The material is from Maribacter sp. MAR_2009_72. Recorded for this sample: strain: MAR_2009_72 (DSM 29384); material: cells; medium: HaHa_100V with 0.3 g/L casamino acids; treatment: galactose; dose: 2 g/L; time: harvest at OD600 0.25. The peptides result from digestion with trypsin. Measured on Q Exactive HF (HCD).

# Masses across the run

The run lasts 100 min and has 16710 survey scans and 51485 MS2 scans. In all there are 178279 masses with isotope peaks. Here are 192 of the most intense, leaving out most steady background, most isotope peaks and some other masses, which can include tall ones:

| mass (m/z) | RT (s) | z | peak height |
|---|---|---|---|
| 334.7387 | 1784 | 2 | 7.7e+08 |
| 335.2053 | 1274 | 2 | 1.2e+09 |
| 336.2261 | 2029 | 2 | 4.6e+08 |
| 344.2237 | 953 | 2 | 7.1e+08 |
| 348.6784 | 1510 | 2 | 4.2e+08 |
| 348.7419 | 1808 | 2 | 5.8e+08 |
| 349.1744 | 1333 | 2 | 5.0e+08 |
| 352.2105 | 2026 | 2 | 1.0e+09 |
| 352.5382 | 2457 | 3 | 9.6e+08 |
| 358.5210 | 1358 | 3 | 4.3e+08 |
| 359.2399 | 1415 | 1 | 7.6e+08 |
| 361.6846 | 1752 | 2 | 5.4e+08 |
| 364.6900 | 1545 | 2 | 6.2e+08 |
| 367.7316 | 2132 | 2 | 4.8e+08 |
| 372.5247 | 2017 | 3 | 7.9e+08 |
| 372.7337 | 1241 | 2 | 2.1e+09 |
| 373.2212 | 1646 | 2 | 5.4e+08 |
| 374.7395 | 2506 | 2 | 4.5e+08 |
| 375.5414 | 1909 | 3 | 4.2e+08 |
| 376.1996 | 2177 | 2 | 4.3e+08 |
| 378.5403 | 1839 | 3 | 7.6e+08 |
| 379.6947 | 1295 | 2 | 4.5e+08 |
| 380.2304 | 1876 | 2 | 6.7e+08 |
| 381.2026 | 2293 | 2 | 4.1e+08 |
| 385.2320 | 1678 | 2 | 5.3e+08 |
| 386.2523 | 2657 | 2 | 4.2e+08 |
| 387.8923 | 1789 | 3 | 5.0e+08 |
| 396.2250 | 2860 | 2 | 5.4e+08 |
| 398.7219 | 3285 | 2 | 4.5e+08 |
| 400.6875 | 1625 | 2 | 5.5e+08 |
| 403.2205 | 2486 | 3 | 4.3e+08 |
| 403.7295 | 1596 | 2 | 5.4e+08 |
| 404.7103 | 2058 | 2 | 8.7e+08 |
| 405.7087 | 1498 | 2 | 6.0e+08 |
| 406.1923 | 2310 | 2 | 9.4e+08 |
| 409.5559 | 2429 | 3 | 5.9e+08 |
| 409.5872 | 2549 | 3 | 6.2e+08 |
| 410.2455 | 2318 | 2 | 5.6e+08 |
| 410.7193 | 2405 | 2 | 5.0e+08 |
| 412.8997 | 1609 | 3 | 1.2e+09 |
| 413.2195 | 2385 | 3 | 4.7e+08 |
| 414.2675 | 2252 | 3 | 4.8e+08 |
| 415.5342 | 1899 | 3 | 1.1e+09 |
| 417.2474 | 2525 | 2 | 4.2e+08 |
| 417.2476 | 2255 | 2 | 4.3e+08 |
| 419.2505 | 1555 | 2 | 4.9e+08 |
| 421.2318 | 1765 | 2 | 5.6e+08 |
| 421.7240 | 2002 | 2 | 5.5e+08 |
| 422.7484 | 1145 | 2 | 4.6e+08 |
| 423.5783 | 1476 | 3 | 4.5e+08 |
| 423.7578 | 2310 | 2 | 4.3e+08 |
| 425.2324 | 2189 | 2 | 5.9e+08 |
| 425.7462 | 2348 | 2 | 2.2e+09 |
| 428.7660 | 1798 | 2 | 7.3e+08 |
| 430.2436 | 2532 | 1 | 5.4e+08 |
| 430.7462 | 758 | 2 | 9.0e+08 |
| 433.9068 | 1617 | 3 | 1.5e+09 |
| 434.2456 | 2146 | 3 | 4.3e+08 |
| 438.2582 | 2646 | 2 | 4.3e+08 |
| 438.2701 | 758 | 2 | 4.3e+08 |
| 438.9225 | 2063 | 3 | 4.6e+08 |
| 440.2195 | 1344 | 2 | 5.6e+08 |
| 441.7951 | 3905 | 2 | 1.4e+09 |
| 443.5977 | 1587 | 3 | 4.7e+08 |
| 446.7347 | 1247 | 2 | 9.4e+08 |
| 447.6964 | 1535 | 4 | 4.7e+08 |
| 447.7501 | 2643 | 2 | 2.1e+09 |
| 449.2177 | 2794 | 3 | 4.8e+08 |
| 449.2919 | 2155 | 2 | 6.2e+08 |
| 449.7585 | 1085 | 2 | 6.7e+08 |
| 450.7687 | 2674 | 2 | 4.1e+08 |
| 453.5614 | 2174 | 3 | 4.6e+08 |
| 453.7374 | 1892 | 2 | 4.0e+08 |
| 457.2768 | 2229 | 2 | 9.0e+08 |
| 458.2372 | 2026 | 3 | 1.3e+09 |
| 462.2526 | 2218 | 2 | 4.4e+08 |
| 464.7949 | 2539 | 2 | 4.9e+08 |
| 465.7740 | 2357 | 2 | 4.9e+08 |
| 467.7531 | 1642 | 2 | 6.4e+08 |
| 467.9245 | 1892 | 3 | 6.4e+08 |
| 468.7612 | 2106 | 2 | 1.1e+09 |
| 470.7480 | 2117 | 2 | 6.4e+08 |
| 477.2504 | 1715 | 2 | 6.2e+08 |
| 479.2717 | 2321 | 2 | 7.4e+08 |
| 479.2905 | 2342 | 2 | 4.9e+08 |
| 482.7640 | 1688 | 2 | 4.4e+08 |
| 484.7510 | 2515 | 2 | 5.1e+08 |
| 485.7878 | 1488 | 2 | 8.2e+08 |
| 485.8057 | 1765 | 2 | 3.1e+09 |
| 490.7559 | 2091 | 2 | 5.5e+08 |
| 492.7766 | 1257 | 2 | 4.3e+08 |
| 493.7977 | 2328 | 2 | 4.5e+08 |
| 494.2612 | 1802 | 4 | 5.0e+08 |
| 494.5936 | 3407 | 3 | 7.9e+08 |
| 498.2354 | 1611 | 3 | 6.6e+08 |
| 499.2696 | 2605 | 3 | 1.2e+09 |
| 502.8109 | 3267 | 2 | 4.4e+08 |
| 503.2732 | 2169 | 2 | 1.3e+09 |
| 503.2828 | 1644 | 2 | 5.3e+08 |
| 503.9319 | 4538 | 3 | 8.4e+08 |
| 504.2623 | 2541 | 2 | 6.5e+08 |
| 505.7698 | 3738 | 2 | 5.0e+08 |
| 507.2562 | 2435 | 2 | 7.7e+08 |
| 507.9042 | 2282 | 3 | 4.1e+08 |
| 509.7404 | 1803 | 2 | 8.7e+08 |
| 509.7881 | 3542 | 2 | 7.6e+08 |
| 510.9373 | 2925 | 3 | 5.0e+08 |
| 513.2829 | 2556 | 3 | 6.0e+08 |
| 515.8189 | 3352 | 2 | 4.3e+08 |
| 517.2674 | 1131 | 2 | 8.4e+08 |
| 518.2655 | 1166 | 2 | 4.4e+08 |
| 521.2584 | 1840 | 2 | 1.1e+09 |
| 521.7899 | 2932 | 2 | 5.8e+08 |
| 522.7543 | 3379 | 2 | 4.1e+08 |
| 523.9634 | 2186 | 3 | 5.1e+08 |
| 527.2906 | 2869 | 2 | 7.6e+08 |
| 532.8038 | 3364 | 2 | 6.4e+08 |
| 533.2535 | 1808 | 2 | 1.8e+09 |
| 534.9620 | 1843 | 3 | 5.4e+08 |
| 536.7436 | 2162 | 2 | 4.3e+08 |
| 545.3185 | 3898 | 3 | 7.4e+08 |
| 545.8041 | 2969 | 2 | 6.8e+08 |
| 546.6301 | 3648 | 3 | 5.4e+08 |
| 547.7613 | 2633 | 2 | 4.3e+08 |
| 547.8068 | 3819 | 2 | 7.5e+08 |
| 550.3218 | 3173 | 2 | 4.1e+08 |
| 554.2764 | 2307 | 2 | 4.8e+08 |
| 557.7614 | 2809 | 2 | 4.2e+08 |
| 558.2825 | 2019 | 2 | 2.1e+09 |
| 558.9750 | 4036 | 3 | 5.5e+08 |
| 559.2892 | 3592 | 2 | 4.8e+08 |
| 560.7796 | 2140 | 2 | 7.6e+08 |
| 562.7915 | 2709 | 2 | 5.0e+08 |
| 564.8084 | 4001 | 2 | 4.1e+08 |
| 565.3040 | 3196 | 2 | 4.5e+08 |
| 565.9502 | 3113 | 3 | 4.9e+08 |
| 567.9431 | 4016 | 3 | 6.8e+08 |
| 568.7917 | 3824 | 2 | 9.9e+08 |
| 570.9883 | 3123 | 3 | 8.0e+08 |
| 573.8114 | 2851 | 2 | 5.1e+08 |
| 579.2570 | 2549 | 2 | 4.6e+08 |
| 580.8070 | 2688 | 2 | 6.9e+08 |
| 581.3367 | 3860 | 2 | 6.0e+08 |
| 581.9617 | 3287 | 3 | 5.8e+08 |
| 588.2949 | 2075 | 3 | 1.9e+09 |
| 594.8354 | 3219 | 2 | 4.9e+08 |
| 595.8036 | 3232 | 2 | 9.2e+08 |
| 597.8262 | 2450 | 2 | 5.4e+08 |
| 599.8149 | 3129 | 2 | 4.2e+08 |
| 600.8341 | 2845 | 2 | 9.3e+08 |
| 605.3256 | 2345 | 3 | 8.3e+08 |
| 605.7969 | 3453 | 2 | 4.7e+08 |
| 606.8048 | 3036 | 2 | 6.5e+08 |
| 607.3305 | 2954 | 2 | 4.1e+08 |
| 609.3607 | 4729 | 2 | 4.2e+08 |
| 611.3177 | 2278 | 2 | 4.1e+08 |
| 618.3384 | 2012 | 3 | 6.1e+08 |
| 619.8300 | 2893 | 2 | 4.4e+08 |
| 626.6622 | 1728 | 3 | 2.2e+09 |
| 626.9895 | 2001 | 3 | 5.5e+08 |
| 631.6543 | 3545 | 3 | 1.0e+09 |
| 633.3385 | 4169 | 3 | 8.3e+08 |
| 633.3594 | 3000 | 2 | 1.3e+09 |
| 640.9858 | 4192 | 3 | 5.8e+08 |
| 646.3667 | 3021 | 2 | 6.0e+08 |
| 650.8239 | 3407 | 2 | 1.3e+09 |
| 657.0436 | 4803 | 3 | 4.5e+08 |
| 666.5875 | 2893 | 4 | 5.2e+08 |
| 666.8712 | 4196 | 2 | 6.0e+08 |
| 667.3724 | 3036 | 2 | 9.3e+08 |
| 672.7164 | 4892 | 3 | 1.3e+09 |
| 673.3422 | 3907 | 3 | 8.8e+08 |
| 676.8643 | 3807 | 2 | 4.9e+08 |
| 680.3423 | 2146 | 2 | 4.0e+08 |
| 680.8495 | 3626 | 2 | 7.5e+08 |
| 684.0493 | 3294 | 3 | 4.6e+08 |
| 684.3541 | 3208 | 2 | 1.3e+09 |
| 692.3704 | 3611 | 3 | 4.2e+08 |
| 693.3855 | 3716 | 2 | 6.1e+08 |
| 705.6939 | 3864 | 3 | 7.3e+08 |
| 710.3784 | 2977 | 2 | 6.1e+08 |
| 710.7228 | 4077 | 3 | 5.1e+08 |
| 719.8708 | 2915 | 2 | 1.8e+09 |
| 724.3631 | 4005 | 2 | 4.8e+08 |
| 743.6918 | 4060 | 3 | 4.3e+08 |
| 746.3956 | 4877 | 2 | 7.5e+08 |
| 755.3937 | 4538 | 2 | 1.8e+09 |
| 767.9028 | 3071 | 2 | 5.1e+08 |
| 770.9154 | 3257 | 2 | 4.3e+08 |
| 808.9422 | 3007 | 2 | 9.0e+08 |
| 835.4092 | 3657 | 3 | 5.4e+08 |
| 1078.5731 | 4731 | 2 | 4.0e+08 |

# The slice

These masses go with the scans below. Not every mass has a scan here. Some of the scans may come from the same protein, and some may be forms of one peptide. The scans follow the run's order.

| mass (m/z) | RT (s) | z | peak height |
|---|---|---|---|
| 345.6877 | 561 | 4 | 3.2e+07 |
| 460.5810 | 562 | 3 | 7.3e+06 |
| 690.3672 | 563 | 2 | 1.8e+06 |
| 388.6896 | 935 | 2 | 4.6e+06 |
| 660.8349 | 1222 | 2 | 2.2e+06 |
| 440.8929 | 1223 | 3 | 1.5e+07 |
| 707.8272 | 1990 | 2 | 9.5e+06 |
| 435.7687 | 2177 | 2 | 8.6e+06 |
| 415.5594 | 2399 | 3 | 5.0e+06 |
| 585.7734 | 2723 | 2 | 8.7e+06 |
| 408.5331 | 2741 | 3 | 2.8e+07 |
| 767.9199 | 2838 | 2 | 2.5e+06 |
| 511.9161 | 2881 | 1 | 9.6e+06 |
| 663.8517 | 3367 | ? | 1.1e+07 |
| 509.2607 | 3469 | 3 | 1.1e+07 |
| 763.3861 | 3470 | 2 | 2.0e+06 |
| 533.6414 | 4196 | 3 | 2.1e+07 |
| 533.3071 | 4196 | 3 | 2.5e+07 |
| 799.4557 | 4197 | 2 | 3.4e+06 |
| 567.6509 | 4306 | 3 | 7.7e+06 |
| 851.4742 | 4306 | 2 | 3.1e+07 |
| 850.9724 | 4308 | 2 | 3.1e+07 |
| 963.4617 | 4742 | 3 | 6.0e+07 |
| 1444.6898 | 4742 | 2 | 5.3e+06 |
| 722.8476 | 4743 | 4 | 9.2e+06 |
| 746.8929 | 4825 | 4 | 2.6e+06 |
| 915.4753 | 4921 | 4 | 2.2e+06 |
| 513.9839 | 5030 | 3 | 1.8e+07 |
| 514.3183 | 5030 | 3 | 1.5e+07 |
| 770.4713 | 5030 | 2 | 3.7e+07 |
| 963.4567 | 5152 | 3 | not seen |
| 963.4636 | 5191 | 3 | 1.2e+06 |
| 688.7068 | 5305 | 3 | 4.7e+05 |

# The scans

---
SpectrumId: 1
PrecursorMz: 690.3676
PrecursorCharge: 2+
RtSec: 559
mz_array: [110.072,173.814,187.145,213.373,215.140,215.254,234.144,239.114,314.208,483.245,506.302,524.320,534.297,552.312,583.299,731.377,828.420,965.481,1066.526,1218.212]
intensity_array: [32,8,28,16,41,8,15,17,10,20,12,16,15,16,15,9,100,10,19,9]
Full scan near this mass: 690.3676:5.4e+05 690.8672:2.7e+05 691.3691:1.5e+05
Peak annotations: 110.07 is H immonium | 187.15 is a2 | 215.14 is b2 | 234.14 is y2 | 239.11 is internal TH | 314.21 is b3 | 483.25 is y9(2+) | 524.32 is a5 | 534.30 is b5-H2O | 552.31 is b5 | 583.30 is y11(2+) | 731.38 is y7 | 828.42 is y8 | 965.48 is y9 | 1066.53 is y10
Best candidate: TIVTHPASTTHSK
Match probability: 0.99

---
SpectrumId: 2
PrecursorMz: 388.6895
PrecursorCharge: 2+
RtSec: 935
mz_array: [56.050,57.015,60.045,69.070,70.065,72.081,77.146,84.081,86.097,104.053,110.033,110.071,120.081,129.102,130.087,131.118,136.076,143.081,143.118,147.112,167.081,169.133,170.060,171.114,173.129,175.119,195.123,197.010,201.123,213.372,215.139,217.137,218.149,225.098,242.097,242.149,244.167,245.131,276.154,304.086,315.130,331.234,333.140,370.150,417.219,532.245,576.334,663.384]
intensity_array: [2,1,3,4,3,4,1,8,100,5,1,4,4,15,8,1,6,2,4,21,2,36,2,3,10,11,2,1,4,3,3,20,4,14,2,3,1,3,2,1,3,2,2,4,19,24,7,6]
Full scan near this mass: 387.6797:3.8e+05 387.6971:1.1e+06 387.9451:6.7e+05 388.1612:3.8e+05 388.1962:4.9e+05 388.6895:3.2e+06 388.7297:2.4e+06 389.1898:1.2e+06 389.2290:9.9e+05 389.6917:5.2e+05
Peak annotations: no assignments
Best candidate: unknown

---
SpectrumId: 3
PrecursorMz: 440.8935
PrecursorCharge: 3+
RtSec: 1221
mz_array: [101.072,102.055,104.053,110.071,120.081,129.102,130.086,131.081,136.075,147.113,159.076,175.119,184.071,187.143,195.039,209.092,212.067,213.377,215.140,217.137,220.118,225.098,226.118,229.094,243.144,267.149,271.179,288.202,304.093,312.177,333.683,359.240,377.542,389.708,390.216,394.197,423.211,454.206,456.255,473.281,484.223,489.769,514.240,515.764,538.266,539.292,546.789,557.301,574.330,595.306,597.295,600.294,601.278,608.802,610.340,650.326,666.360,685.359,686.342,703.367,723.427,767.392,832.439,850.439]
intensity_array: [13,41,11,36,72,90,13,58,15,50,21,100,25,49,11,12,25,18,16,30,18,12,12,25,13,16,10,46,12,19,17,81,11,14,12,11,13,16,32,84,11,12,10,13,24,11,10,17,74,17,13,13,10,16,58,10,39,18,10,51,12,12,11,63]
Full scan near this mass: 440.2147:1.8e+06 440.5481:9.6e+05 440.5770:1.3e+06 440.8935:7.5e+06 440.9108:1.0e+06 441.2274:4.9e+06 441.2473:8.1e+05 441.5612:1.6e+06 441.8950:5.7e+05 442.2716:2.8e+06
Peak annotations: 102.06 is E immonium | 120.08 is F immonium | 175.12 is y1 | 212.07 is b2-NH3 | 229.09 is b2 | 243.14 is internal NK | 271.18 is y2-NH3 | 288.20 is y2 | 359.24 is y3 | 454.21 is b4-NH3 | 456.26 is y4-NH3 | 473.28 is y4 | 489.77 is y8(2+) | 546.79 is y9(2+) | 557.30 is y5-NH3 | 574.33 is y5 | 595.31 is y10-NH3(2+) | 600.29 is b5-H2O | 601.28 is b5-NH3 | 685.36 is y6-H2O | 686.34 is y6-NH3 | 703.37 is y6 | 832.44 is y7-H2O | 850.44 is y7
Best candidate: NNNKFETNAIR
Match probability: 0.99

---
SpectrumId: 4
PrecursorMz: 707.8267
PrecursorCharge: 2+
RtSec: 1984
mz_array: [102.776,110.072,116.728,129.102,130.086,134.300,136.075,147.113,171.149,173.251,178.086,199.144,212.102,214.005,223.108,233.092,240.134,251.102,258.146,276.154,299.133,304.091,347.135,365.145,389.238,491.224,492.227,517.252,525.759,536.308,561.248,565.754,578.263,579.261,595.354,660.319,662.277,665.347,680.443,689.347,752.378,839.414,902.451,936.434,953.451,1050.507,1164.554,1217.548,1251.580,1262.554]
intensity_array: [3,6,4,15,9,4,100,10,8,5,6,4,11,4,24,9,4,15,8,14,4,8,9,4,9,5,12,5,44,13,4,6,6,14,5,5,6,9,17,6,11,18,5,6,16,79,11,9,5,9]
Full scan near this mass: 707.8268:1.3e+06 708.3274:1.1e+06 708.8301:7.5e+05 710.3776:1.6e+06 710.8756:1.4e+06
Peak annotations: 129.10 is y1-H2O | 130.09 is y1-NH3 | 136.08 is Y immonium | 147.11 is y1 | 212.10 is internal NP | 223.11 is a2 | 233.09 is b2-H2O | 251.10 is b2 | 258.15 is y2-H2O | 276.15 is y2 | 299.13 is internal SNP | 347.14 is b3-H2O | 365.15 is b3 | 389.24 is y3 | 525.76 is y9(2+) | 536.31 is y4 | 662.28 is internal PNSSEF | 665.35 is y5 | 752.38 is y6 | 839.41 is y7 | 936.43 is y8-NH3 | 953.45 is y8 | 1050.51 is y9 | 1164.55 is y10 | 1251.58 is y11
Best candidate: YSNPNSSEFIEK
Match probability: 0.99

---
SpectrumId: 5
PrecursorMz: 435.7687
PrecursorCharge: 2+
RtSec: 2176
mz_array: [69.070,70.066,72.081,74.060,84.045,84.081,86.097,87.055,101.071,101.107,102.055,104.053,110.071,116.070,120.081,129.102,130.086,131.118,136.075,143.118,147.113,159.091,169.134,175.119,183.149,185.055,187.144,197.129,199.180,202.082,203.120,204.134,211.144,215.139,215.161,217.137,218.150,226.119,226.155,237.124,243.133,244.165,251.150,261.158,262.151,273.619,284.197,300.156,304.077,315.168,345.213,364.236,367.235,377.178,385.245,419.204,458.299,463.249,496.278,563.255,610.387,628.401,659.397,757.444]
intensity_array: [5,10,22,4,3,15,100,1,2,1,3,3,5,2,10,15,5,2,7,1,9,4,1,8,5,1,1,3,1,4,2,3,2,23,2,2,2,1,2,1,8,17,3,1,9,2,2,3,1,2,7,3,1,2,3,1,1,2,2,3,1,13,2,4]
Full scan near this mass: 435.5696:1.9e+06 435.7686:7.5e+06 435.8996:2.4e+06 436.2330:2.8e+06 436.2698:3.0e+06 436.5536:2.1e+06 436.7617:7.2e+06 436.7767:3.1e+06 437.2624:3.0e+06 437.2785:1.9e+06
Peak annotations: 70.07 is P immonium | 74.06 is T immonium | 84.05 is E-H2O immonium | 84.08 is K-NH3 immonium | 86.10 is L/I immonium | 101.11 is K immonium | 102.06 is E immonium | 129.10 is y1-H2O | 130.09 is y1-NH3 | 147.11 is y1 | 215.14 is a2 | 226.16 is y2-H2O | 243.13 is b2 | 244.17 is y2 | 284.20 is internal GLI | 300.16 is b3 | 345.21 is y3 | 385.25 is internal GLIT | 458.30 is y4 | 610.39 is y6-H2O | 628.40 is y6 | 757.44 is y7
Best candidate: IEGLITPK
Match probability: 0.99

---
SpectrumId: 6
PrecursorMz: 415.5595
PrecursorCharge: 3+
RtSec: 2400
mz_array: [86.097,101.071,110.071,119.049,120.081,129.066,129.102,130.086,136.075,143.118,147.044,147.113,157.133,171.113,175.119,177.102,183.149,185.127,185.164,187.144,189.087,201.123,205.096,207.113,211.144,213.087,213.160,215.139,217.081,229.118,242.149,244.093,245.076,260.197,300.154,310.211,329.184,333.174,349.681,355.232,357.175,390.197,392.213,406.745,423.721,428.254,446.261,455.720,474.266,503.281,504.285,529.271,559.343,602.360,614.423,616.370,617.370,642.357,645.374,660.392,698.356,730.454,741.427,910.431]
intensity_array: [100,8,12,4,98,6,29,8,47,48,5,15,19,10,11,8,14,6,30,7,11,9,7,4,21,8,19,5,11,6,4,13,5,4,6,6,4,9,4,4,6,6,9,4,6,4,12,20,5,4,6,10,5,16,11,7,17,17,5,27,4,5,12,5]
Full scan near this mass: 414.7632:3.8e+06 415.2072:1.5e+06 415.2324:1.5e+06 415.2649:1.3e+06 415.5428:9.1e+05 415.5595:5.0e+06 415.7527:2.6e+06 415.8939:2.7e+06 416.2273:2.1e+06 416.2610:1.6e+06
Peak annotations: 86.10 is L/I immonium | 110.07 is H immonium | 120.08 is F immonium | 129.10 is y1-H2O | 130.09 is y1-NH3 | 147.11 is y1 | 177.10 is a2 | 205.10 is b2 | 244.09 is internal GAD | 300.15 is internal ADL | 357.18 is internal GADL | 392.21 is y4 | 529.27 is y5 | 642.36 is y6 | 741.43 is y7
Best candidate: FGADLVIHSGTK
Match probability: 0.99
Looks chimeric with: GITILGEK (2+), giving 171.11 is b2 | 333.17 is y3 | 446.26 is y4 | 559.34 is y5 | 660.39 is y6

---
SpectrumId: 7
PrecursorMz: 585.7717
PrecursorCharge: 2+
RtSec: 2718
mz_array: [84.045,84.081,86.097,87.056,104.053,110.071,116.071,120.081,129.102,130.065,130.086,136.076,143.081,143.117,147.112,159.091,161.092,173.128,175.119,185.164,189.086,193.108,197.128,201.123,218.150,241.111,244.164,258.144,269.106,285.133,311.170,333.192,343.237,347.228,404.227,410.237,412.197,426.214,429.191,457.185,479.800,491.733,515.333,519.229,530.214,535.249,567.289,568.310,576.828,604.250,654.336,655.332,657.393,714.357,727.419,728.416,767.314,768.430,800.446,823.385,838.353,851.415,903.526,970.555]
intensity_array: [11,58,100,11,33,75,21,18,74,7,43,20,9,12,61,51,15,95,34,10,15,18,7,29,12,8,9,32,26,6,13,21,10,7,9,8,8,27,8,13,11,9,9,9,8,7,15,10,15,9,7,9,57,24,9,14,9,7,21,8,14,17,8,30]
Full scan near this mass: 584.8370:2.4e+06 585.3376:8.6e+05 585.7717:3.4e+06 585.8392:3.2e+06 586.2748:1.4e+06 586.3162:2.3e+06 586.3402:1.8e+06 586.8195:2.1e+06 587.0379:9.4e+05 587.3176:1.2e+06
Peak annotations: no assignments
Best candidate: unknown

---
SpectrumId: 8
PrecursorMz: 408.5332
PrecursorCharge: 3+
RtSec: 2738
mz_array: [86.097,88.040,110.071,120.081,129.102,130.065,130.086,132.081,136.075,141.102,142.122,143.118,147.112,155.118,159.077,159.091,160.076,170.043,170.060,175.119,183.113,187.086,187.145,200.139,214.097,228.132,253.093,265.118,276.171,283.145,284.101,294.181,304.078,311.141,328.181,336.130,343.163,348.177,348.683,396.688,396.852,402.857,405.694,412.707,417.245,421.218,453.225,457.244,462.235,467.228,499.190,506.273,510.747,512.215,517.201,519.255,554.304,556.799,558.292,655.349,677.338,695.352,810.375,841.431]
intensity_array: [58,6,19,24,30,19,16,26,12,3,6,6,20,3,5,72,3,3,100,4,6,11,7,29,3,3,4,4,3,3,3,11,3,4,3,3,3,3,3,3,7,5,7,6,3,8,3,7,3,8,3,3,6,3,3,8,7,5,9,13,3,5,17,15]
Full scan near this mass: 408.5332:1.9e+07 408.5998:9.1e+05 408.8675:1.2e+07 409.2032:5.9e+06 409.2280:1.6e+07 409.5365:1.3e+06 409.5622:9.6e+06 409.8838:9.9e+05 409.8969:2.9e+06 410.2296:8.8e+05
Peak annotations: 86.10 is L/I immonium | 88.04 is D immonium | 110.07 is H immonium | 120.08 is F immonium | 129.10 is y1-H2O | 130.09 is y1-NH3 | 136.08 is Y immonium | 147.11 is y1 | 159.09 is W immonium | 200.14 is internal NI-CO | 228.13 is internal NI | 253.09 is internal DH | 265.12 is internal TY | 276.17 is y2-H2O | 284.10 is b2-NH3 | 294.18 is y2 | 343.16 is internal NID | 348.18 is y5(2+) | 396.69 is y6-H2O(2+) | 402.86 is p-NH3(3+) | 405.69 is y6(2+) | 453.23 is y7-H2O(2+) | 457.24 is y3 | 462.24 is y7(2+) | 467.23 is internal IDHT | 510.75 is y8-NH3(2+) | 512.22 is b4-NH3 | 517.20 is internal DHTY | 519.26 is y8(2+) | 558.29 is y4 | 677.34 is y5-H2O | 695.35 is y5 | 810.38 is y6
Best candidate: WNIDHTYFK
Match probability: 0.99

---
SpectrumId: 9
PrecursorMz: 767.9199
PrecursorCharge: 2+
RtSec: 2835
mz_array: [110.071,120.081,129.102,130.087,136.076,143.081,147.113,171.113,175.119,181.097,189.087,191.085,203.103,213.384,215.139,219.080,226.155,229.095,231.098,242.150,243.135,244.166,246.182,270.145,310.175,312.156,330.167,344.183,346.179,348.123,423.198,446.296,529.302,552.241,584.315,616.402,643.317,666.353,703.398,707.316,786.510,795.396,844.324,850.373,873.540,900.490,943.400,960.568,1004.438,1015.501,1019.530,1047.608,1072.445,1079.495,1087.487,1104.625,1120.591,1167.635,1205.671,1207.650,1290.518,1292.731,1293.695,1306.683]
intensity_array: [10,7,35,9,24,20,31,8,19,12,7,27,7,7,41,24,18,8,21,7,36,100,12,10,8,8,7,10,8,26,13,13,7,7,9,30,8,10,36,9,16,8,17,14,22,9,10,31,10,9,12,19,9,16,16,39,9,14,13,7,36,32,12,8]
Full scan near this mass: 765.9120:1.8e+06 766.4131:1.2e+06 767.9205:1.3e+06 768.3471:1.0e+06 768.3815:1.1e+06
Peak annotations: 129.10 is y1-H2O | 130.09 is y1-NH3 | 147.11 is y1 | 215.14 is a2 | 243.14 is b2 | 246.18 is y2 | 312.16 is b3-H2O | 330.17 is b3 | 446.30 is y4 | 616.40 is y6 | 786.51 is y8 | 873.54 is y9 | 960.57 is y10 | 1047.61 is y11 | 1104.63 is y12 | 1205.67 is y13
Best candidate: LESTGSSSGIGLSIVK
Match probability: 0.99

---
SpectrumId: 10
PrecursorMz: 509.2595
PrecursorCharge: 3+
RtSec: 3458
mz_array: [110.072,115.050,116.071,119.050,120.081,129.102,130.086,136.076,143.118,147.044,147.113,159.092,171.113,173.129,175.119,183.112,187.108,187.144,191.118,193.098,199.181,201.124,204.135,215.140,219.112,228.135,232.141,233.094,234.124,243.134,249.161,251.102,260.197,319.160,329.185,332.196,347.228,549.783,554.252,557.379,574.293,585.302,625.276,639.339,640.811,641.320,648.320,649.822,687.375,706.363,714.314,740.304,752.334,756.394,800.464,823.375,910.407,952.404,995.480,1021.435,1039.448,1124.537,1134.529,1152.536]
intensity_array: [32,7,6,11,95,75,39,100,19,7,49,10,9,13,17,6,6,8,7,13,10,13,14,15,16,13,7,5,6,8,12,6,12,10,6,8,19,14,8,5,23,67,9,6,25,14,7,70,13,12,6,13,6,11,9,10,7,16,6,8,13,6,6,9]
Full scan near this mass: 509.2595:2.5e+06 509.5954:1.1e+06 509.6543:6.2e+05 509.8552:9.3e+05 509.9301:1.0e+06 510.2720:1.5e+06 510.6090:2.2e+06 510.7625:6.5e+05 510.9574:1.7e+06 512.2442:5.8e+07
Peak annotations: 115.05 is b2 | 120.08 is F immonium | 129.10 is y1-H2O | 130.09 is y1-NH3 | 143.12 is internal GL-CO | 147.11 is y1 | 171.11 is internal GL | 173.13 is internal SI-CO | 183.11 is internal SI-H2O | 201.12 is internal SI | 215.14 is internal LE-CO | 228.14 is b3 | 243.13 is internal LE | 260.20 is y2 | 347.23 is y3 | 549.78 is y9(2+) | 585.30 is y10(2+) | 625.28 is b12-NH3(2+) | 649.82 is y11(2+) | 706.36 is y12(2+) | 756.39 is y6
Best candidate: GGLEAGREFFDSIK
Match probability: 0.99

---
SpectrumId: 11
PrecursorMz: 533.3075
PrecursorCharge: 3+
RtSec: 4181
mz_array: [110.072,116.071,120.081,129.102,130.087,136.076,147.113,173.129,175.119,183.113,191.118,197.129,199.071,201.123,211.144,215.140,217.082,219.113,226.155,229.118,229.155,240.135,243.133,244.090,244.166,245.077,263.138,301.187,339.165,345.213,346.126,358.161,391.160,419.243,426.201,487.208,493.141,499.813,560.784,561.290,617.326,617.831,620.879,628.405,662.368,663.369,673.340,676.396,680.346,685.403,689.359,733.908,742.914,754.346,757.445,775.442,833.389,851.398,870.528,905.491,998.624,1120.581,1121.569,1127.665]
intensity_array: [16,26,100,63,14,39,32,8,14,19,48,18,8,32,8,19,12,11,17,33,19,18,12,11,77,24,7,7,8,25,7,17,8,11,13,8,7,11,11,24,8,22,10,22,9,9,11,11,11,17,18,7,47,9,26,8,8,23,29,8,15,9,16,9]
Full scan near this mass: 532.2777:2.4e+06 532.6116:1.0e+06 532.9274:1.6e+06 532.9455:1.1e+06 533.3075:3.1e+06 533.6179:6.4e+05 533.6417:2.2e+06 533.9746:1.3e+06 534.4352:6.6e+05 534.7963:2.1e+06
Against scan 5, the neutral mass is about 727.38 Da heavier. Shared peaks include that scan's y1, y2, y3, y6 and y7.
Peak annotations: 129.10 is y1-H2O | 130.09 is y1-NH3 | 147.11 is y1 | 201.12 is a2 | 226.16 is y2-H2O | 229.12 is b2 | 244.17 is y2 | 345.21 is y3 | 358.16 is b3 | 499.81 is y9(2+) | 620.88 is y11(2+) | 628.41 is y6 | 676.40 is y12-H2O(2+) | 685.40 is y12(2+) | 733.91 is y13-H2O(2+) | 742.91 is y13(2+) | 757.45 is y7 | 870.53 is y8 | 998.62 is y9 | 1127.67 is y10
Best candidate: IDELEKIEGLITPK
Match probability: 0.99

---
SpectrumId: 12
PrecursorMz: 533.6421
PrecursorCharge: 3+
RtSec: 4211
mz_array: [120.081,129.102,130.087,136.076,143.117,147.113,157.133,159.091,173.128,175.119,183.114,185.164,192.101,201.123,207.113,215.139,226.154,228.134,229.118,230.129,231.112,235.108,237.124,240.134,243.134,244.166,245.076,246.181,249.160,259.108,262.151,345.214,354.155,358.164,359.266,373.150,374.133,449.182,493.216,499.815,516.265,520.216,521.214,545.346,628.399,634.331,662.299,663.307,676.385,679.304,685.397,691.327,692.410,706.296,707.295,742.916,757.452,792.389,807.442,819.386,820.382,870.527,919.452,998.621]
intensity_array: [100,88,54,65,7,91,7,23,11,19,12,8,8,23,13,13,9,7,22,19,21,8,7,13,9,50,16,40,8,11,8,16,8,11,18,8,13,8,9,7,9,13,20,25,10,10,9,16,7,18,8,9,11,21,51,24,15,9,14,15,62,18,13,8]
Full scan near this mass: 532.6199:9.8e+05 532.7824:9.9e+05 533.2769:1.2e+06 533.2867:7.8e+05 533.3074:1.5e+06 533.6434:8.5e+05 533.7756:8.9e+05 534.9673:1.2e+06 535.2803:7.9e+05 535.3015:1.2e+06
Peak annotations: 129.10 is y1-H2O | 130.09 is y1-NH3 | 147.11 is y1 | 201.12 is a2 | 226.15 is y2-H2O | 229.12 is b2 | 244.17 is y2 | 345.21 is y3 | 358.16 is b3 | 499.82 is y9(2+) | 628.40 is y6 | 676.39 is y12-H2O(2+) | 685.40 is y12(2+) | 742.92 is y13(2+) | 757.45 is y7 | 870.53 is y8 | 998.62 is y9
Best candidate: IDELEKIEGLITPK with an M+1 precursor
Match probability: 0.99

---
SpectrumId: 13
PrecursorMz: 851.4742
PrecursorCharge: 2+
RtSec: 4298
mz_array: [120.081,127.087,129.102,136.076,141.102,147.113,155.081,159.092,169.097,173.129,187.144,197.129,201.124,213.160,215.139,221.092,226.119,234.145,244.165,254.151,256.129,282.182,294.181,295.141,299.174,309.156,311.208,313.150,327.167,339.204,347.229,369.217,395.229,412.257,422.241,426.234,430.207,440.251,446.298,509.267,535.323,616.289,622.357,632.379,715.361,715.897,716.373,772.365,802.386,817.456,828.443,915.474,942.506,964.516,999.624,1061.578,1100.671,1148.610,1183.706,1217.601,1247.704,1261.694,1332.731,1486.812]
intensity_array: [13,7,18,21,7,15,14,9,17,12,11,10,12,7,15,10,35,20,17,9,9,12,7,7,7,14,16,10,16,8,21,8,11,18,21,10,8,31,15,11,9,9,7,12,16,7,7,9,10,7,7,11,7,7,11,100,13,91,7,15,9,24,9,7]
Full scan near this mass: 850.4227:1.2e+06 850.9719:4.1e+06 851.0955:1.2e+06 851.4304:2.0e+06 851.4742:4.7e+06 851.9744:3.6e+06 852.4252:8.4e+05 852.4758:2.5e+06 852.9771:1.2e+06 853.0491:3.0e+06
Peak annotations: 120.08 is F immonium | 127.09 is internal GP-CO | 129.10 is y1-H2O | 141.10 is internal PA-CO | 147.11 is y1 | 155.08 is internal GP | 159.09 is W immonium | 169.10 is internal PA | 173.13 is internal LS-CO | 187.14 is a2 | 197.13 is b2-H2O | 201.12 is internal LS | 213.16 is internal VL | 215.14 is b2 | 226.12 is internal GPA | 234.15 is y2 | 244.17 is a3 | 254.15 is b3-H2O | 256.13 is internal TGP | 282.18 is internal PAL | 327.17 is internal TGPA | 339.20 is internal GPAL | 347.23 is y3 | 369.22 is b4 | 412.26 is a5 | 422.24 is b5-H2O | 430.21 is internal PFNA | 440.25 is b5 | 446.30 is y4 | 535.32 is b6-H2O | 616.29 is internal PFNAW | 622.36 is b7-H2O | 632.38 is y5 | 715.36 is internal PFNAWV | 817.46 is y7 | 1061.58 is y9 | 1148.61 is y10 | 1261.69 is y11 | 1332.73 is y12 | 1486.81 is y14
Best candidate: ITGPALSPFNAWVLSK with an M+1 precursor
Match probability: 0.99

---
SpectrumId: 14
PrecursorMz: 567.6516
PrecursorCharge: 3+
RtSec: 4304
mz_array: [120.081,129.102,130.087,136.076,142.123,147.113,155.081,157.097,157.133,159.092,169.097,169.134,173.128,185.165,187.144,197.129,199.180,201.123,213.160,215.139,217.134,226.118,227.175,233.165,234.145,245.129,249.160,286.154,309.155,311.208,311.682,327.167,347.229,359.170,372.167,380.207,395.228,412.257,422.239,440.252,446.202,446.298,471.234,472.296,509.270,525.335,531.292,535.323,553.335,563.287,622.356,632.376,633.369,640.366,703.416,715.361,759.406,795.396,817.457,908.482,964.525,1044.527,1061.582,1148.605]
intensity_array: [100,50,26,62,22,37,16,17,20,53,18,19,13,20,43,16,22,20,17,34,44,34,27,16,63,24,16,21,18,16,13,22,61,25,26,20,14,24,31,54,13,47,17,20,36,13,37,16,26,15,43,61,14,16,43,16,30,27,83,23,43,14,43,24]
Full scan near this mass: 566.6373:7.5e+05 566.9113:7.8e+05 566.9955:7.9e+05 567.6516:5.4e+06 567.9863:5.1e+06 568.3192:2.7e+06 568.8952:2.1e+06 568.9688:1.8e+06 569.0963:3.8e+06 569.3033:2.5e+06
Peak annotations: 120.08 is F immonium | 129.10 is y1-H2O | 130.09 is y1-NH3 | 147.11 is y1 | 155.08 is internal GP | 159.09 is W immonium | 169.10 is internal PA | 173.13 is internal LS-CO | 185.17 is internal VL-CO | 187.14 is a2 | 197.13 is b2-H2O | 201.12 is internal LS | 213.16 is internal VL | 215.14 is b2 | 217.13 is internal PF-CO | 226.12 is internal GPA | 234.15 is y2 | 245.13 is internal PF | 286.15 is internal WV | 327.17 is internal TGPA | 347.23 is y3 | 359.17 is internal PFN | 372.17 is internal NAW | 412.26 is a5 | 422.24 is b5-H2O | 440.25 is b5 | 446.20 is internal SPFN | 446.30 is y4 | 471.23 is internal NAWV | 531.29 is y9(2+) | 535.32 is b6-H2O | 553.34 is b6 | 622.36 is b7-H2O | 632.38 is y5 | 640.37 is b7 | 703.42 is y6 | 715.36 is internal PFNAWV | 817.46 is y7 | 964.53 is y8 | 1061.58 is y9 | 1148.61 is y10
Best candidate: ITGPALSPFNAWVLSK
Match probability: 0.99

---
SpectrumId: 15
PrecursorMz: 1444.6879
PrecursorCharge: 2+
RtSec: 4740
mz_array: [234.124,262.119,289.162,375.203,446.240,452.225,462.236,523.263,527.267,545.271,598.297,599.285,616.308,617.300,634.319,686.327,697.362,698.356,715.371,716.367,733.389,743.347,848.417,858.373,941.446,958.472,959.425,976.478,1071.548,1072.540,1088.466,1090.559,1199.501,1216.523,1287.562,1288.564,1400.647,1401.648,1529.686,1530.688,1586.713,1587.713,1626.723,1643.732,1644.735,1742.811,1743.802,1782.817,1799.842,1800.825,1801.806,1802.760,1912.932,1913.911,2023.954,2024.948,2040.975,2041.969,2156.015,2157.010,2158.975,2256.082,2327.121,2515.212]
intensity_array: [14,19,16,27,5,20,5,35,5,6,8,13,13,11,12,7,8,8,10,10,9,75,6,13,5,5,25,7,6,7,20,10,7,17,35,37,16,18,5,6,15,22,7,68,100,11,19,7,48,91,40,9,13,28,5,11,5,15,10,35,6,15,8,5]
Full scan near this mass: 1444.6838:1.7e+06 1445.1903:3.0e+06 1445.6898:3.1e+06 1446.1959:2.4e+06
Peak annotations: 234.12 is a2 | 262.12 is b2 | 289.16 is y2 | 375.20 is b3 | 452.23 is y3 | 462.24 is b4 | 523.26 is y4 | 545.27 is b5-H2O | 616.31 is b6-H2O | 617.30 is b6-NH3 | 634.32 is b6 | 686.33 is y5 | 715.37 is b7-H2O | 716.37 is b7-NH3 | 733.39 is b7 | 743.35 is y6 | 848.42 is b8 | 858.37 is y7 | 958.47 is b9-H2O | 959.43 is y8 | 976.48 is b9 | 1071.55 is b10-H2O | 1072.54 is b10-NH3 | 1088.47 is y9 | 1199.50 is y10-NH3 | 1216.52 is y10 | 1287.56 is y11 | 1288.56 is y11 M+1 | 1400.65 is y12 | 1401.65 is y12 M+1 | 1529.69 is y13 | 1530.69 is y13 M+1 | 1586.71 is y14 | 1587.71 is y14 M+1 | 1643.73 is y15 | 1644.74 is y15 M+1 | 1742.81 is y16 | 1743.80 is y16 M+1 | 2023.95 is y19-NH3 | 2024.95 is y19-NH3 M+1 | 2040.98 is y19
Best candidate: NFLSTAVDQLGVGGEIAQETDGYAYNR
Match probability: 0.99

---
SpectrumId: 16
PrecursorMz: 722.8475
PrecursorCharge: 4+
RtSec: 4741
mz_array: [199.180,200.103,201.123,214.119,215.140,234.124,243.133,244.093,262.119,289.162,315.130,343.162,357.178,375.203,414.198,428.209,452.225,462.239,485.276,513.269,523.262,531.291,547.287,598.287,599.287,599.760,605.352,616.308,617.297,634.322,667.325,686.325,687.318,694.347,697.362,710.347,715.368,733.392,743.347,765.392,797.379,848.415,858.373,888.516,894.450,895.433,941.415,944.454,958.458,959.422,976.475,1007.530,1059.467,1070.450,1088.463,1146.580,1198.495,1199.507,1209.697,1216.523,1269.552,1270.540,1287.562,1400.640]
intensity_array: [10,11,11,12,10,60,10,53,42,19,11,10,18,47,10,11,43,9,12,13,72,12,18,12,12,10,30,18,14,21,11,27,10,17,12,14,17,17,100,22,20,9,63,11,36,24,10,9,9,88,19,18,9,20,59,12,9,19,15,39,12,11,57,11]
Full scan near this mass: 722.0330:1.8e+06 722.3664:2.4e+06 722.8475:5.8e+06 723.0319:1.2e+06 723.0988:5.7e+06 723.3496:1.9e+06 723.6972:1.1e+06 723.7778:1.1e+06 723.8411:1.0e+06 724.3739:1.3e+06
The same neutral mass as scan 15, at another charge and at about the same time. Shared peaks include scan 15's y5, y6, y7, y8, y9, y10, y11 and y12.
Peak annotations: 200.10 is internal AQ | 201.12 is internal LS | 214.12 is internal GVG | 215.14 is internal EI-CO | 234.12 is a2 | 243.13 is internal EI | 244.09 is internal DQ | 262.12 is b2 | 289.16 is y2 | 343.16 is internal VDQ | 357.18 is internal DQL | 375.20 is b3 | 414.20 is internal AVDQ | 452.23 is y3 | 462.24 is b4 | 523.26 is y4 | 599.76 is y10-H2O(2+) | 616.31 is b6-H2O | 617.30 is b6-NH3 | 634.32 is b6 | 686.33 is y5 | 733.39 is b7 | 743.35 is y6 | 848.42 is b8 | 858.37 is y7 | 941.42 is y8-H2O | 958.46 is b9-H2O | 959.42 is y8 | 976.48 is b9 | 1070.45 is y9-H2O | 1088.46 is y9 | 1146.58 is b11 | 1199.51 is y10-NH3 | 1216.52 is y10 | 1269.55 is y11-H2O | 1270.54 is y11-NH3 | 1287.56 is y11 | 1400.64 is y12
Best candidate: NFLSTAVDQLGVGGEIAQETDGYAYNR
Match probability: 0.99

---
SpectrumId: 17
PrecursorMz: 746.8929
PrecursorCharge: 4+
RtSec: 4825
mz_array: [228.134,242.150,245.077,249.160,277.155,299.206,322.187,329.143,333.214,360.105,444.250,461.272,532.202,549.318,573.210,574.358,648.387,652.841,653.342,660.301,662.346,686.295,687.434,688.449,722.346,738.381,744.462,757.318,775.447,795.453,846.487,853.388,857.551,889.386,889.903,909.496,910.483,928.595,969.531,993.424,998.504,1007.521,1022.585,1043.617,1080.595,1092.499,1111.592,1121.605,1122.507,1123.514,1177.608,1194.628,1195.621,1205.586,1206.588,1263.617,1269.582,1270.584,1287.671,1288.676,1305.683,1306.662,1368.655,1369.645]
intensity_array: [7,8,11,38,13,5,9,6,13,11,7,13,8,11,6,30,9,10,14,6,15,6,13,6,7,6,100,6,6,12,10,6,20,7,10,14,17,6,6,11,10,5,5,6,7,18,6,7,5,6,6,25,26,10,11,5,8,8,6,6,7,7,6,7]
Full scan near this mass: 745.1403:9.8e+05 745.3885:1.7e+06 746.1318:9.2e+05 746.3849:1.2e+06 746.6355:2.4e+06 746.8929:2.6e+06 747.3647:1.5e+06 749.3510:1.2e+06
Peak annotations: 228.13 is internal LGG | 242.15 is internal AIG | 249.16 is a2 | 277.16 is b2 | 329.14 is internal GGVD | 333.21 is y3 | 360.11 is internal DED | 444.25 is y4-NH3 | 461.27 is y4 | 532.20 is internal PDGFD | 574.36 is y5 | 660.30 is internal PDGFDK | 687.43 is y6 | 744.46 is y7 | 857.55 is y8 | 928.60 is y9 | 1043.62 is y10 | 1122.51 is b10 | 1123.51 is b10 M+1 | 1269.58 is b11 | 1270.58 is b11 M+1 | 1287.67 is y12 | 1288.68 is y12 M+1 | 1368.66 is b12
Best candidate: YLPDGFDKDAFVLGGVDEDAIGILQSVK with an M+3 precursor
Match probability: 0.90

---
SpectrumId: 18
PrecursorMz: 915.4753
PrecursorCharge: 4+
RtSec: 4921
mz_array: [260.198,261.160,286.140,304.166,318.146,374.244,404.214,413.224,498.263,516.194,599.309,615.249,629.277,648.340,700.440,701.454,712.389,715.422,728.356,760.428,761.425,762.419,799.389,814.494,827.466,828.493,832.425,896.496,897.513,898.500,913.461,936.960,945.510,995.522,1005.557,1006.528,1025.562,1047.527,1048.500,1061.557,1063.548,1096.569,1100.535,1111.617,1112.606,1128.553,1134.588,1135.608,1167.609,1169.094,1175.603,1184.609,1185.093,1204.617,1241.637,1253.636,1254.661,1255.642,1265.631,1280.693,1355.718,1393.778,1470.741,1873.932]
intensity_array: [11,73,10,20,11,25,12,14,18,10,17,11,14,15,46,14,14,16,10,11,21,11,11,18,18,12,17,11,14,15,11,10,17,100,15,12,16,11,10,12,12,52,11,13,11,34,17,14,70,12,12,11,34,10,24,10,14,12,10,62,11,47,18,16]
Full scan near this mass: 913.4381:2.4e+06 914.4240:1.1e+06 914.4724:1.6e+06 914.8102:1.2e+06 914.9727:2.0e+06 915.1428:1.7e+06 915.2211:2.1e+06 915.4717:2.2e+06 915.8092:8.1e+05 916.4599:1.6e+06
Peak annotations: 286.14 is internal VDA | 304.17 is b3 | 413.22 is y3 | 498.26 is y7(2+) | 599.31 is y4 | 712.39 is y5 | 995.52 is y7 | 1096.57 is y8 | 1167.61 is y9 | 1280.69 is y10 | 1393.78 is y11
Best candidate: VFGANDNDYKNLLALDDVDAVIIATPWLWHTR with an M+3 precursor
Match probability: 0.75

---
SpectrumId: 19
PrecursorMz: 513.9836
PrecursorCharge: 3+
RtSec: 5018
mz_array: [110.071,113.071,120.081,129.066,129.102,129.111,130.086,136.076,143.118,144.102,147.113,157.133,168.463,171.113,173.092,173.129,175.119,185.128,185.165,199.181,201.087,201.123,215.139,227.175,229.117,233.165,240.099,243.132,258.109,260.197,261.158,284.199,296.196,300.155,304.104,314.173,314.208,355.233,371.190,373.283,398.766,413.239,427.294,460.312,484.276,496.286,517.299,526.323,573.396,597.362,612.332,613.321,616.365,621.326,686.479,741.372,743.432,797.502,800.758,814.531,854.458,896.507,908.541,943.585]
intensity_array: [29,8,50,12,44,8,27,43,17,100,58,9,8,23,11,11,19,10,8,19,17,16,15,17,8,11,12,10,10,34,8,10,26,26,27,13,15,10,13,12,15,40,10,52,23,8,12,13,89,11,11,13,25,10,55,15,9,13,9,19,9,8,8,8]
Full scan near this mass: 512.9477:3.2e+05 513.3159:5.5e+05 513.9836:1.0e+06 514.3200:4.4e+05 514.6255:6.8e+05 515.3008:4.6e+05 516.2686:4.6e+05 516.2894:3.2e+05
Peak annotations: 129.10 is y1-H2O | 130.09 is y1-NH3 | 143.12 is a2 | 147.11 is y1 | 171.11 is b2 | 260.20 is y2 | 284.20 is b3 | 296.20 is internal IIS-H2O | 300.16 is internal GLE | 314.17 is internal ELA | 314.21 is internal IIS | 355.23 is internal QII | 371.19 is internal EQI | 373.28 is y3 | 398.77 is y7-H2O(2+) | 413.24 is b4 | 460.31 is y4 | 484.28 is internal EQII | 526.32 is b5 | 573.40 is y5 | 597.36 is b6 | 686.48 is y6 | 797.50 is y7-NH3 | 814.53 is y7 | 854.46 is b8 | 943.59 is y8
Best candidate: IGLELAEQIISLLK
Match probability: 0.99

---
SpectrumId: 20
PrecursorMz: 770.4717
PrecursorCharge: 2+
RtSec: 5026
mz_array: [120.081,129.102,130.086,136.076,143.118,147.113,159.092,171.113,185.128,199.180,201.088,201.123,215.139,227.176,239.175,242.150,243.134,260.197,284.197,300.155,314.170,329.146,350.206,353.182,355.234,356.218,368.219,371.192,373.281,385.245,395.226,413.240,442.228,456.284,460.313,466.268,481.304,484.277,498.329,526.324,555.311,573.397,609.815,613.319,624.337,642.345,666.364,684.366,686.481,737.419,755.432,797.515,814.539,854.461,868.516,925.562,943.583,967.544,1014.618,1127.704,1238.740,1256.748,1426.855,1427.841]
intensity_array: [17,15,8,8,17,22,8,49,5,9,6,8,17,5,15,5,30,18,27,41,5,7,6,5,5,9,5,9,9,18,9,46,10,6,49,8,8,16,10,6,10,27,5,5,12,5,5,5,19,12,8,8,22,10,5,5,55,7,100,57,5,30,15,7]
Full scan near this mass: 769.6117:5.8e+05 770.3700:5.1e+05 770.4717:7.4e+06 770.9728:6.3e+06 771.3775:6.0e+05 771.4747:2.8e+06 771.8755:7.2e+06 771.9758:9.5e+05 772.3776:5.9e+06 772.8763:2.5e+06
Same neutral mass as scan 19, in a different charge state and at about the same time. Shared peaks include that scan's y1, y2, y3, y4, y5, y6, y7 and y8.
Peak annotations: 129.10 is y1-H2O | 130.09 is y1-NH3 | 143.12 is a2 | 147.11 is y1 | 171.11 is b2 | 185.13 is internal LA | 199.18 is internal II-CO | 201.09 is internal AE | 201.12 is internal IS | 215.14 is internal LE-CO | 227.18 is internal II | 242.15 is internal QI | 243.13 is internal LE | 260.20 is y2 | 284.20 is b3 | 300.16 is internal GLE | 314.17 is internal ELA | 329.15 is internal AEQ | 353.18 is internal EQI-H2O | 355.23 is internal QII | 356.22 is internal LEL | 371.19 is internal EQI | 373.28 is y3 | 385.25 is a4 | 395.23 is b4-H2O | 413.24 is b4 | 442.23 is internal LAEQ | 460.31 is y4 | 484.28 is internal EQII | 498.33 is a5 | 526.32 is b5 | 573.40 is y5 | 686.48 is y6 | 797.52 is y7-NH3 | 814.54 is y7 | 854.46 is b8 | 943.58 is y8 | 967.54 is b9 | 1014.62 is y9 | 1127.70 is y10 | 1238.74 is y11-H2O | 1256.75 is y11 | 1426.86 is y13
Best candidate: IGLELAEQIISLLK
Match probability: 0.99

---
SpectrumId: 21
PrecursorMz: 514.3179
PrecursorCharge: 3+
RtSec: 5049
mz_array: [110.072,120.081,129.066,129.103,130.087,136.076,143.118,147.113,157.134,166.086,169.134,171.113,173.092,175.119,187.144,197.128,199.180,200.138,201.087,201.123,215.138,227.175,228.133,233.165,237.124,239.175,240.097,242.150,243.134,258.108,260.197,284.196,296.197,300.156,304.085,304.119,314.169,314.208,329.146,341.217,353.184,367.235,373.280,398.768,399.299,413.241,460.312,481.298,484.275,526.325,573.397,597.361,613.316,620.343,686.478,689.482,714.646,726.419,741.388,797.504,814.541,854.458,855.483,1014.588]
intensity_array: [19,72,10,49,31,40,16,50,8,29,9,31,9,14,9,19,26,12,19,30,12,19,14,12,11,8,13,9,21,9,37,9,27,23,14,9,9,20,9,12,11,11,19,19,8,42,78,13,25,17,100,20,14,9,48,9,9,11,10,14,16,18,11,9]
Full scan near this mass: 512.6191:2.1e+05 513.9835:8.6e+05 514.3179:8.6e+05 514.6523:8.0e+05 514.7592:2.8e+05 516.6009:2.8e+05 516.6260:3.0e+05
Peak annotations: 129.10 is y1-H2O | 130.09 is y1-NH3 | 143.12 is a2 | 147.11 is y1 | 171.11 is b2 | 173.09 is internal AE-CO | 187.14 is y3(2+) | 199.18 is internal II-CO | 201.09 is internal AE | 201.12 is internal IS | 215.14 is internal LE-CO | 227.18 is internal II | 240.10 is internal EQ-H2O | 242.15 is internal QI | 243.13 is internal LE | 258.11 is internal EQ | 260.20 is y2 | 284.20 is b3 | 296.20 is internal IIS-H2O | 300.16 is internal GLE | 314.17 is internal ELA | 314.21 is internal IIS | 329.15 is internal AEQ | 373.28 is y3 | 398.77 is y7-H2O(2+) | 413.24 is b4 | 460.31 is y4 | 484.28 is internal EQII | 526.33 is b5 | 573.40 is y5 | 597.36 is b6 | 686.48 is y6 | 797.50 is y7-NH3 | 814.54 is y7 | 854.46 is b8
Best candidate: IGLELAEQIISLLK with an M+1 precursor
Match probability: 0.99

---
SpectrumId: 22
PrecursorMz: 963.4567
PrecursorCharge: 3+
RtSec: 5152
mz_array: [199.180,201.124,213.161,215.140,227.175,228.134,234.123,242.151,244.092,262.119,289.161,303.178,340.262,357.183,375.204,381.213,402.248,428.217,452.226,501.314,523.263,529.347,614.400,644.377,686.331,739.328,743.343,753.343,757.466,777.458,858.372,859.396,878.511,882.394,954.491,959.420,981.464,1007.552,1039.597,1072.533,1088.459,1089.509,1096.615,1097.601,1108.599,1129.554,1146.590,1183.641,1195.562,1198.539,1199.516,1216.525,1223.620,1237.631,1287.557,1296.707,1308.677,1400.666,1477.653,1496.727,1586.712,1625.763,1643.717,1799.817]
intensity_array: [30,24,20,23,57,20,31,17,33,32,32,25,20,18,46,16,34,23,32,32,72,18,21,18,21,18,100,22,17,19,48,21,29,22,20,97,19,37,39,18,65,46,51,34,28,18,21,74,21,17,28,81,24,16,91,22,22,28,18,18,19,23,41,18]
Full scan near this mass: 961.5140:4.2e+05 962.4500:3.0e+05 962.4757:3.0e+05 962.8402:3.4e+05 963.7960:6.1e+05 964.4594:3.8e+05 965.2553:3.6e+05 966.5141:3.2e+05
Same neutral mass as scan 16, in a different charge state, but 7 min later. Shared peaks include that scan's y5, y6, y7, y8, y9, y10, y11 and y12.
Peak annotations: 201.12 is internal LS | 234.12 is a2 | 242.15 is internal QL | 244.09 is internal DQ | 262.12 is b2 | 289.16 is y2 | 375.20 is b3 | 452.23 is y3 | 523.26 is y4 | 686.33 is y5 | 743.34 is y6 | 858.37 is y7 | 959.42 is y8 | 1072.53 is b10-NH3 | 1088.46 is y9 | 1129.55 is b11-NH3 | 1146.59 is b11 | 1199.52 is y10-NH3 | 1216.53 is y10 | 1287.56 is y11 | 1400.67 is y12 | 1586.71 is y14 | 1643.72 is y15 | 1799.82 is y17
Best candidate: NFLSTAVDQLGVGGEIAQETDGYAYNR
Match probability: 0.90

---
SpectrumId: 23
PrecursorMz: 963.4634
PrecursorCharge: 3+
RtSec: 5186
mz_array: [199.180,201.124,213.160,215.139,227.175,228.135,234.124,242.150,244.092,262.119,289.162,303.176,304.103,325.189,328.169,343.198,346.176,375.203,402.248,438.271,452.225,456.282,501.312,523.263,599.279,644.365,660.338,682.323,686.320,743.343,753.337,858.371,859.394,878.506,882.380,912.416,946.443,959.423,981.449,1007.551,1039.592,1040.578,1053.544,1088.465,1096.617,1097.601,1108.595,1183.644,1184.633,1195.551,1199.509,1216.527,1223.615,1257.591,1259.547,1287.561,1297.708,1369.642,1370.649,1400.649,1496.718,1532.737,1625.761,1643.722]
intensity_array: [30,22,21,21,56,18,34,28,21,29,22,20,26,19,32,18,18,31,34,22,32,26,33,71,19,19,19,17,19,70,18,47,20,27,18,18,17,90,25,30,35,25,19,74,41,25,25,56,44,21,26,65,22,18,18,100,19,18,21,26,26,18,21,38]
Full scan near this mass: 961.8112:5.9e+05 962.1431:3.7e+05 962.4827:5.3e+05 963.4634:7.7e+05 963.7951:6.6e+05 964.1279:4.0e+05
The same neutral mass as scan 15, at another charge, but 7 min later. Recurring here: that scan's y6, y7, y8, y9, y10, y11, y12 and y15.
Peak annotations: 201.12 is internal LS | 234.12 is a2 | 242.15 is internal QL | 244.09 is internal DQ | 262.12 is b2 | 289.16 is y2 | 375.20 is b3 | 452.23 is y3 | 523.26 is y4 | 686.32 is y5 | 743.34 is y6 | 858.37 is y7 | 959.42 is y8 | 1088.47 is y9 | 1216.53 is y10 | 1257.59 is y24(2+) | 1287.56 is y11 | 1400.65 is y12 | 1643.72 is y15
Best candidate: NFLSTAVDQLGVGGEIAQETDGYAYNR
Match probability: 0.99

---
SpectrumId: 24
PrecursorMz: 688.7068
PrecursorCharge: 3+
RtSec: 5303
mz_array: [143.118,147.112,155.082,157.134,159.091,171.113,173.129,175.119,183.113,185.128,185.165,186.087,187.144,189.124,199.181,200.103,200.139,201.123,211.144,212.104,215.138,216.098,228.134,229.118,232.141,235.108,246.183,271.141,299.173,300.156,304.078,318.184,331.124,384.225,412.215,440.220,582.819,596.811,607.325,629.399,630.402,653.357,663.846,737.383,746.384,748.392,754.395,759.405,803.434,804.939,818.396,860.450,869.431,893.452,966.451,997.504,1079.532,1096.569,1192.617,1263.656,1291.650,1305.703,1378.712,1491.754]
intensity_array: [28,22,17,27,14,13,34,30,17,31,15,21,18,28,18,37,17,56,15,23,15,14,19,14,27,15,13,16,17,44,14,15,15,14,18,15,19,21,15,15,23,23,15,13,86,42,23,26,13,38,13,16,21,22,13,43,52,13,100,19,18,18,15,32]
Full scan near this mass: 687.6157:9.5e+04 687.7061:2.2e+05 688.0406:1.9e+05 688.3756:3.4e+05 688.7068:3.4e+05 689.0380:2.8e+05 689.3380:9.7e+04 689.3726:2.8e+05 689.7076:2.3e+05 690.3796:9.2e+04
Peak annotations: 171.11 is y2-H2O | 173.13 is a2 | 183.11 is b2-H2O | 189.12 is y2 | 201.12 is b2 | 271.14 is internal AQA | 300.16 is internal GLE | 384.23 is internal IAQA | 596.81 is b11(2+) | 653.36 is b12(2+) | 737.38 is b14-H2O(2+) | 746.38 is b14(2+) | 1079.53 is b10 | 1192.62 is b11 | 1305.70 is b12 | 1491.75 is b14
Best candidate: ISVGLEHIDDIIADIAQALG with an M+1 precursor
Match probability: 0.90

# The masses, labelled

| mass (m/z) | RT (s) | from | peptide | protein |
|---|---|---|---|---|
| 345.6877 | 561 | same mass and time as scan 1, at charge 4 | TIVTHPASTTHSK | metZ |
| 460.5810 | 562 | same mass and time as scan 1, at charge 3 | TIVTHPASTTHSK | metZ |
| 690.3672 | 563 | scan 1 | TIVTHPASTTHSK | metZ |
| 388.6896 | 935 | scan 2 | unlabelled | - |
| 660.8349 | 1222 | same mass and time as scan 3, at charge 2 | NNNKFETNAIR | metZ |
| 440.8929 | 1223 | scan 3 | NNNKFETNAIR | metZ |
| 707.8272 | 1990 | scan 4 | YSNPNSSEFIEK | metZ |
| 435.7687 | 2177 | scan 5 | IEGLITPK | metZ |
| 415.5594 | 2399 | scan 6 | FGADLVIHSGTK | metZ |
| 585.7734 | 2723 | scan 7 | unlabelled | - |
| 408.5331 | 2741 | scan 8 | WNIDHTYFK | metZ |
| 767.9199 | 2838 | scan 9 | LESTGSSSGIGLSIVK | - |
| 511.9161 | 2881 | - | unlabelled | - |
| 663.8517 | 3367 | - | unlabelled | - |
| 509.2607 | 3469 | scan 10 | GGLEAGREFFDSIK | metZ |
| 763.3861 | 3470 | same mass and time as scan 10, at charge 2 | GGLEAGREFFDSIK | metZ |
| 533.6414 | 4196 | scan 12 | IDELEKIEGLITPK with an M+1 precursor | metZ |
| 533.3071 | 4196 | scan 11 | IDELEKIEGLITPK | metZ |
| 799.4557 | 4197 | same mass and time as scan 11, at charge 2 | IDELEKIEGLITPK | metZ |
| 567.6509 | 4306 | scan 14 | ITGPALSPFNAWVLSK | metZ |
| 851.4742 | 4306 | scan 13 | ITGPALSPFNAWVLSK with an M+1 precursor | metZ |
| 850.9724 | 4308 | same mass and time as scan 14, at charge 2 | ITGPALSPFNAWVLSK | metZ |
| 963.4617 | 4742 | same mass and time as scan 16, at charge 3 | NFLSTAVDQLGVGGEIAQETDGYAYNR | - |
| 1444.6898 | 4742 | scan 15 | NFLSTAVDQLGVGGEIAQETDGYAYNR | - |
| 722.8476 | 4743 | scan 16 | NFLSTAVDQLGVGGEIAQETDGYAYNR | - |
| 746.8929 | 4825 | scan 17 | YLPDGFDKDAFVLGGVDEDAIGILQSVK with an M+3 precursor | - |
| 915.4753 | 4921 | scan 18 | VFGANDNDYKNLLALDDVDAVIIATPWLWHTR with an M+3 precursor (uncertain) | - |
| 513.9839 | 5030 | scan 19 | IGLELAEQIISLLK | - |
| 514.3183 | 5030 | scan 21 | IGLELAEQIISLLK with an M+1 precursor | - |
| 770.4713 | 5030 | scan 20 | IGLELAEQIISLLK | - |
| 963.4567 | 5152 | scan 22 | NFLSTAVDQLGVGGEIAQETDGYAYNR | - |
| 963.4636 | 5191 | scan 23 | NFLSTAVDQLGVGGEIAQETDGYAYNR | - |
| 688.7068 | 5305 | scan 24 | ISVGLEHIDDIIADIAQALG with an M+1 precursor | metZ |

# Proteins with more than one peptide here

- Scans 1, 3, 4, 5, 6, 8, 10, 11, 12, 13, 14 and 24: 10 peptides of O-succinylhomoserine sulfhydrylase (metZ, A0ABY0U0C2, Maribacter dokdonensis). These scans cover residues 4-14, 59-70, 125-147, 197-208, 237-252, 315-328, 341-353 and 371-390 of its 390 residues.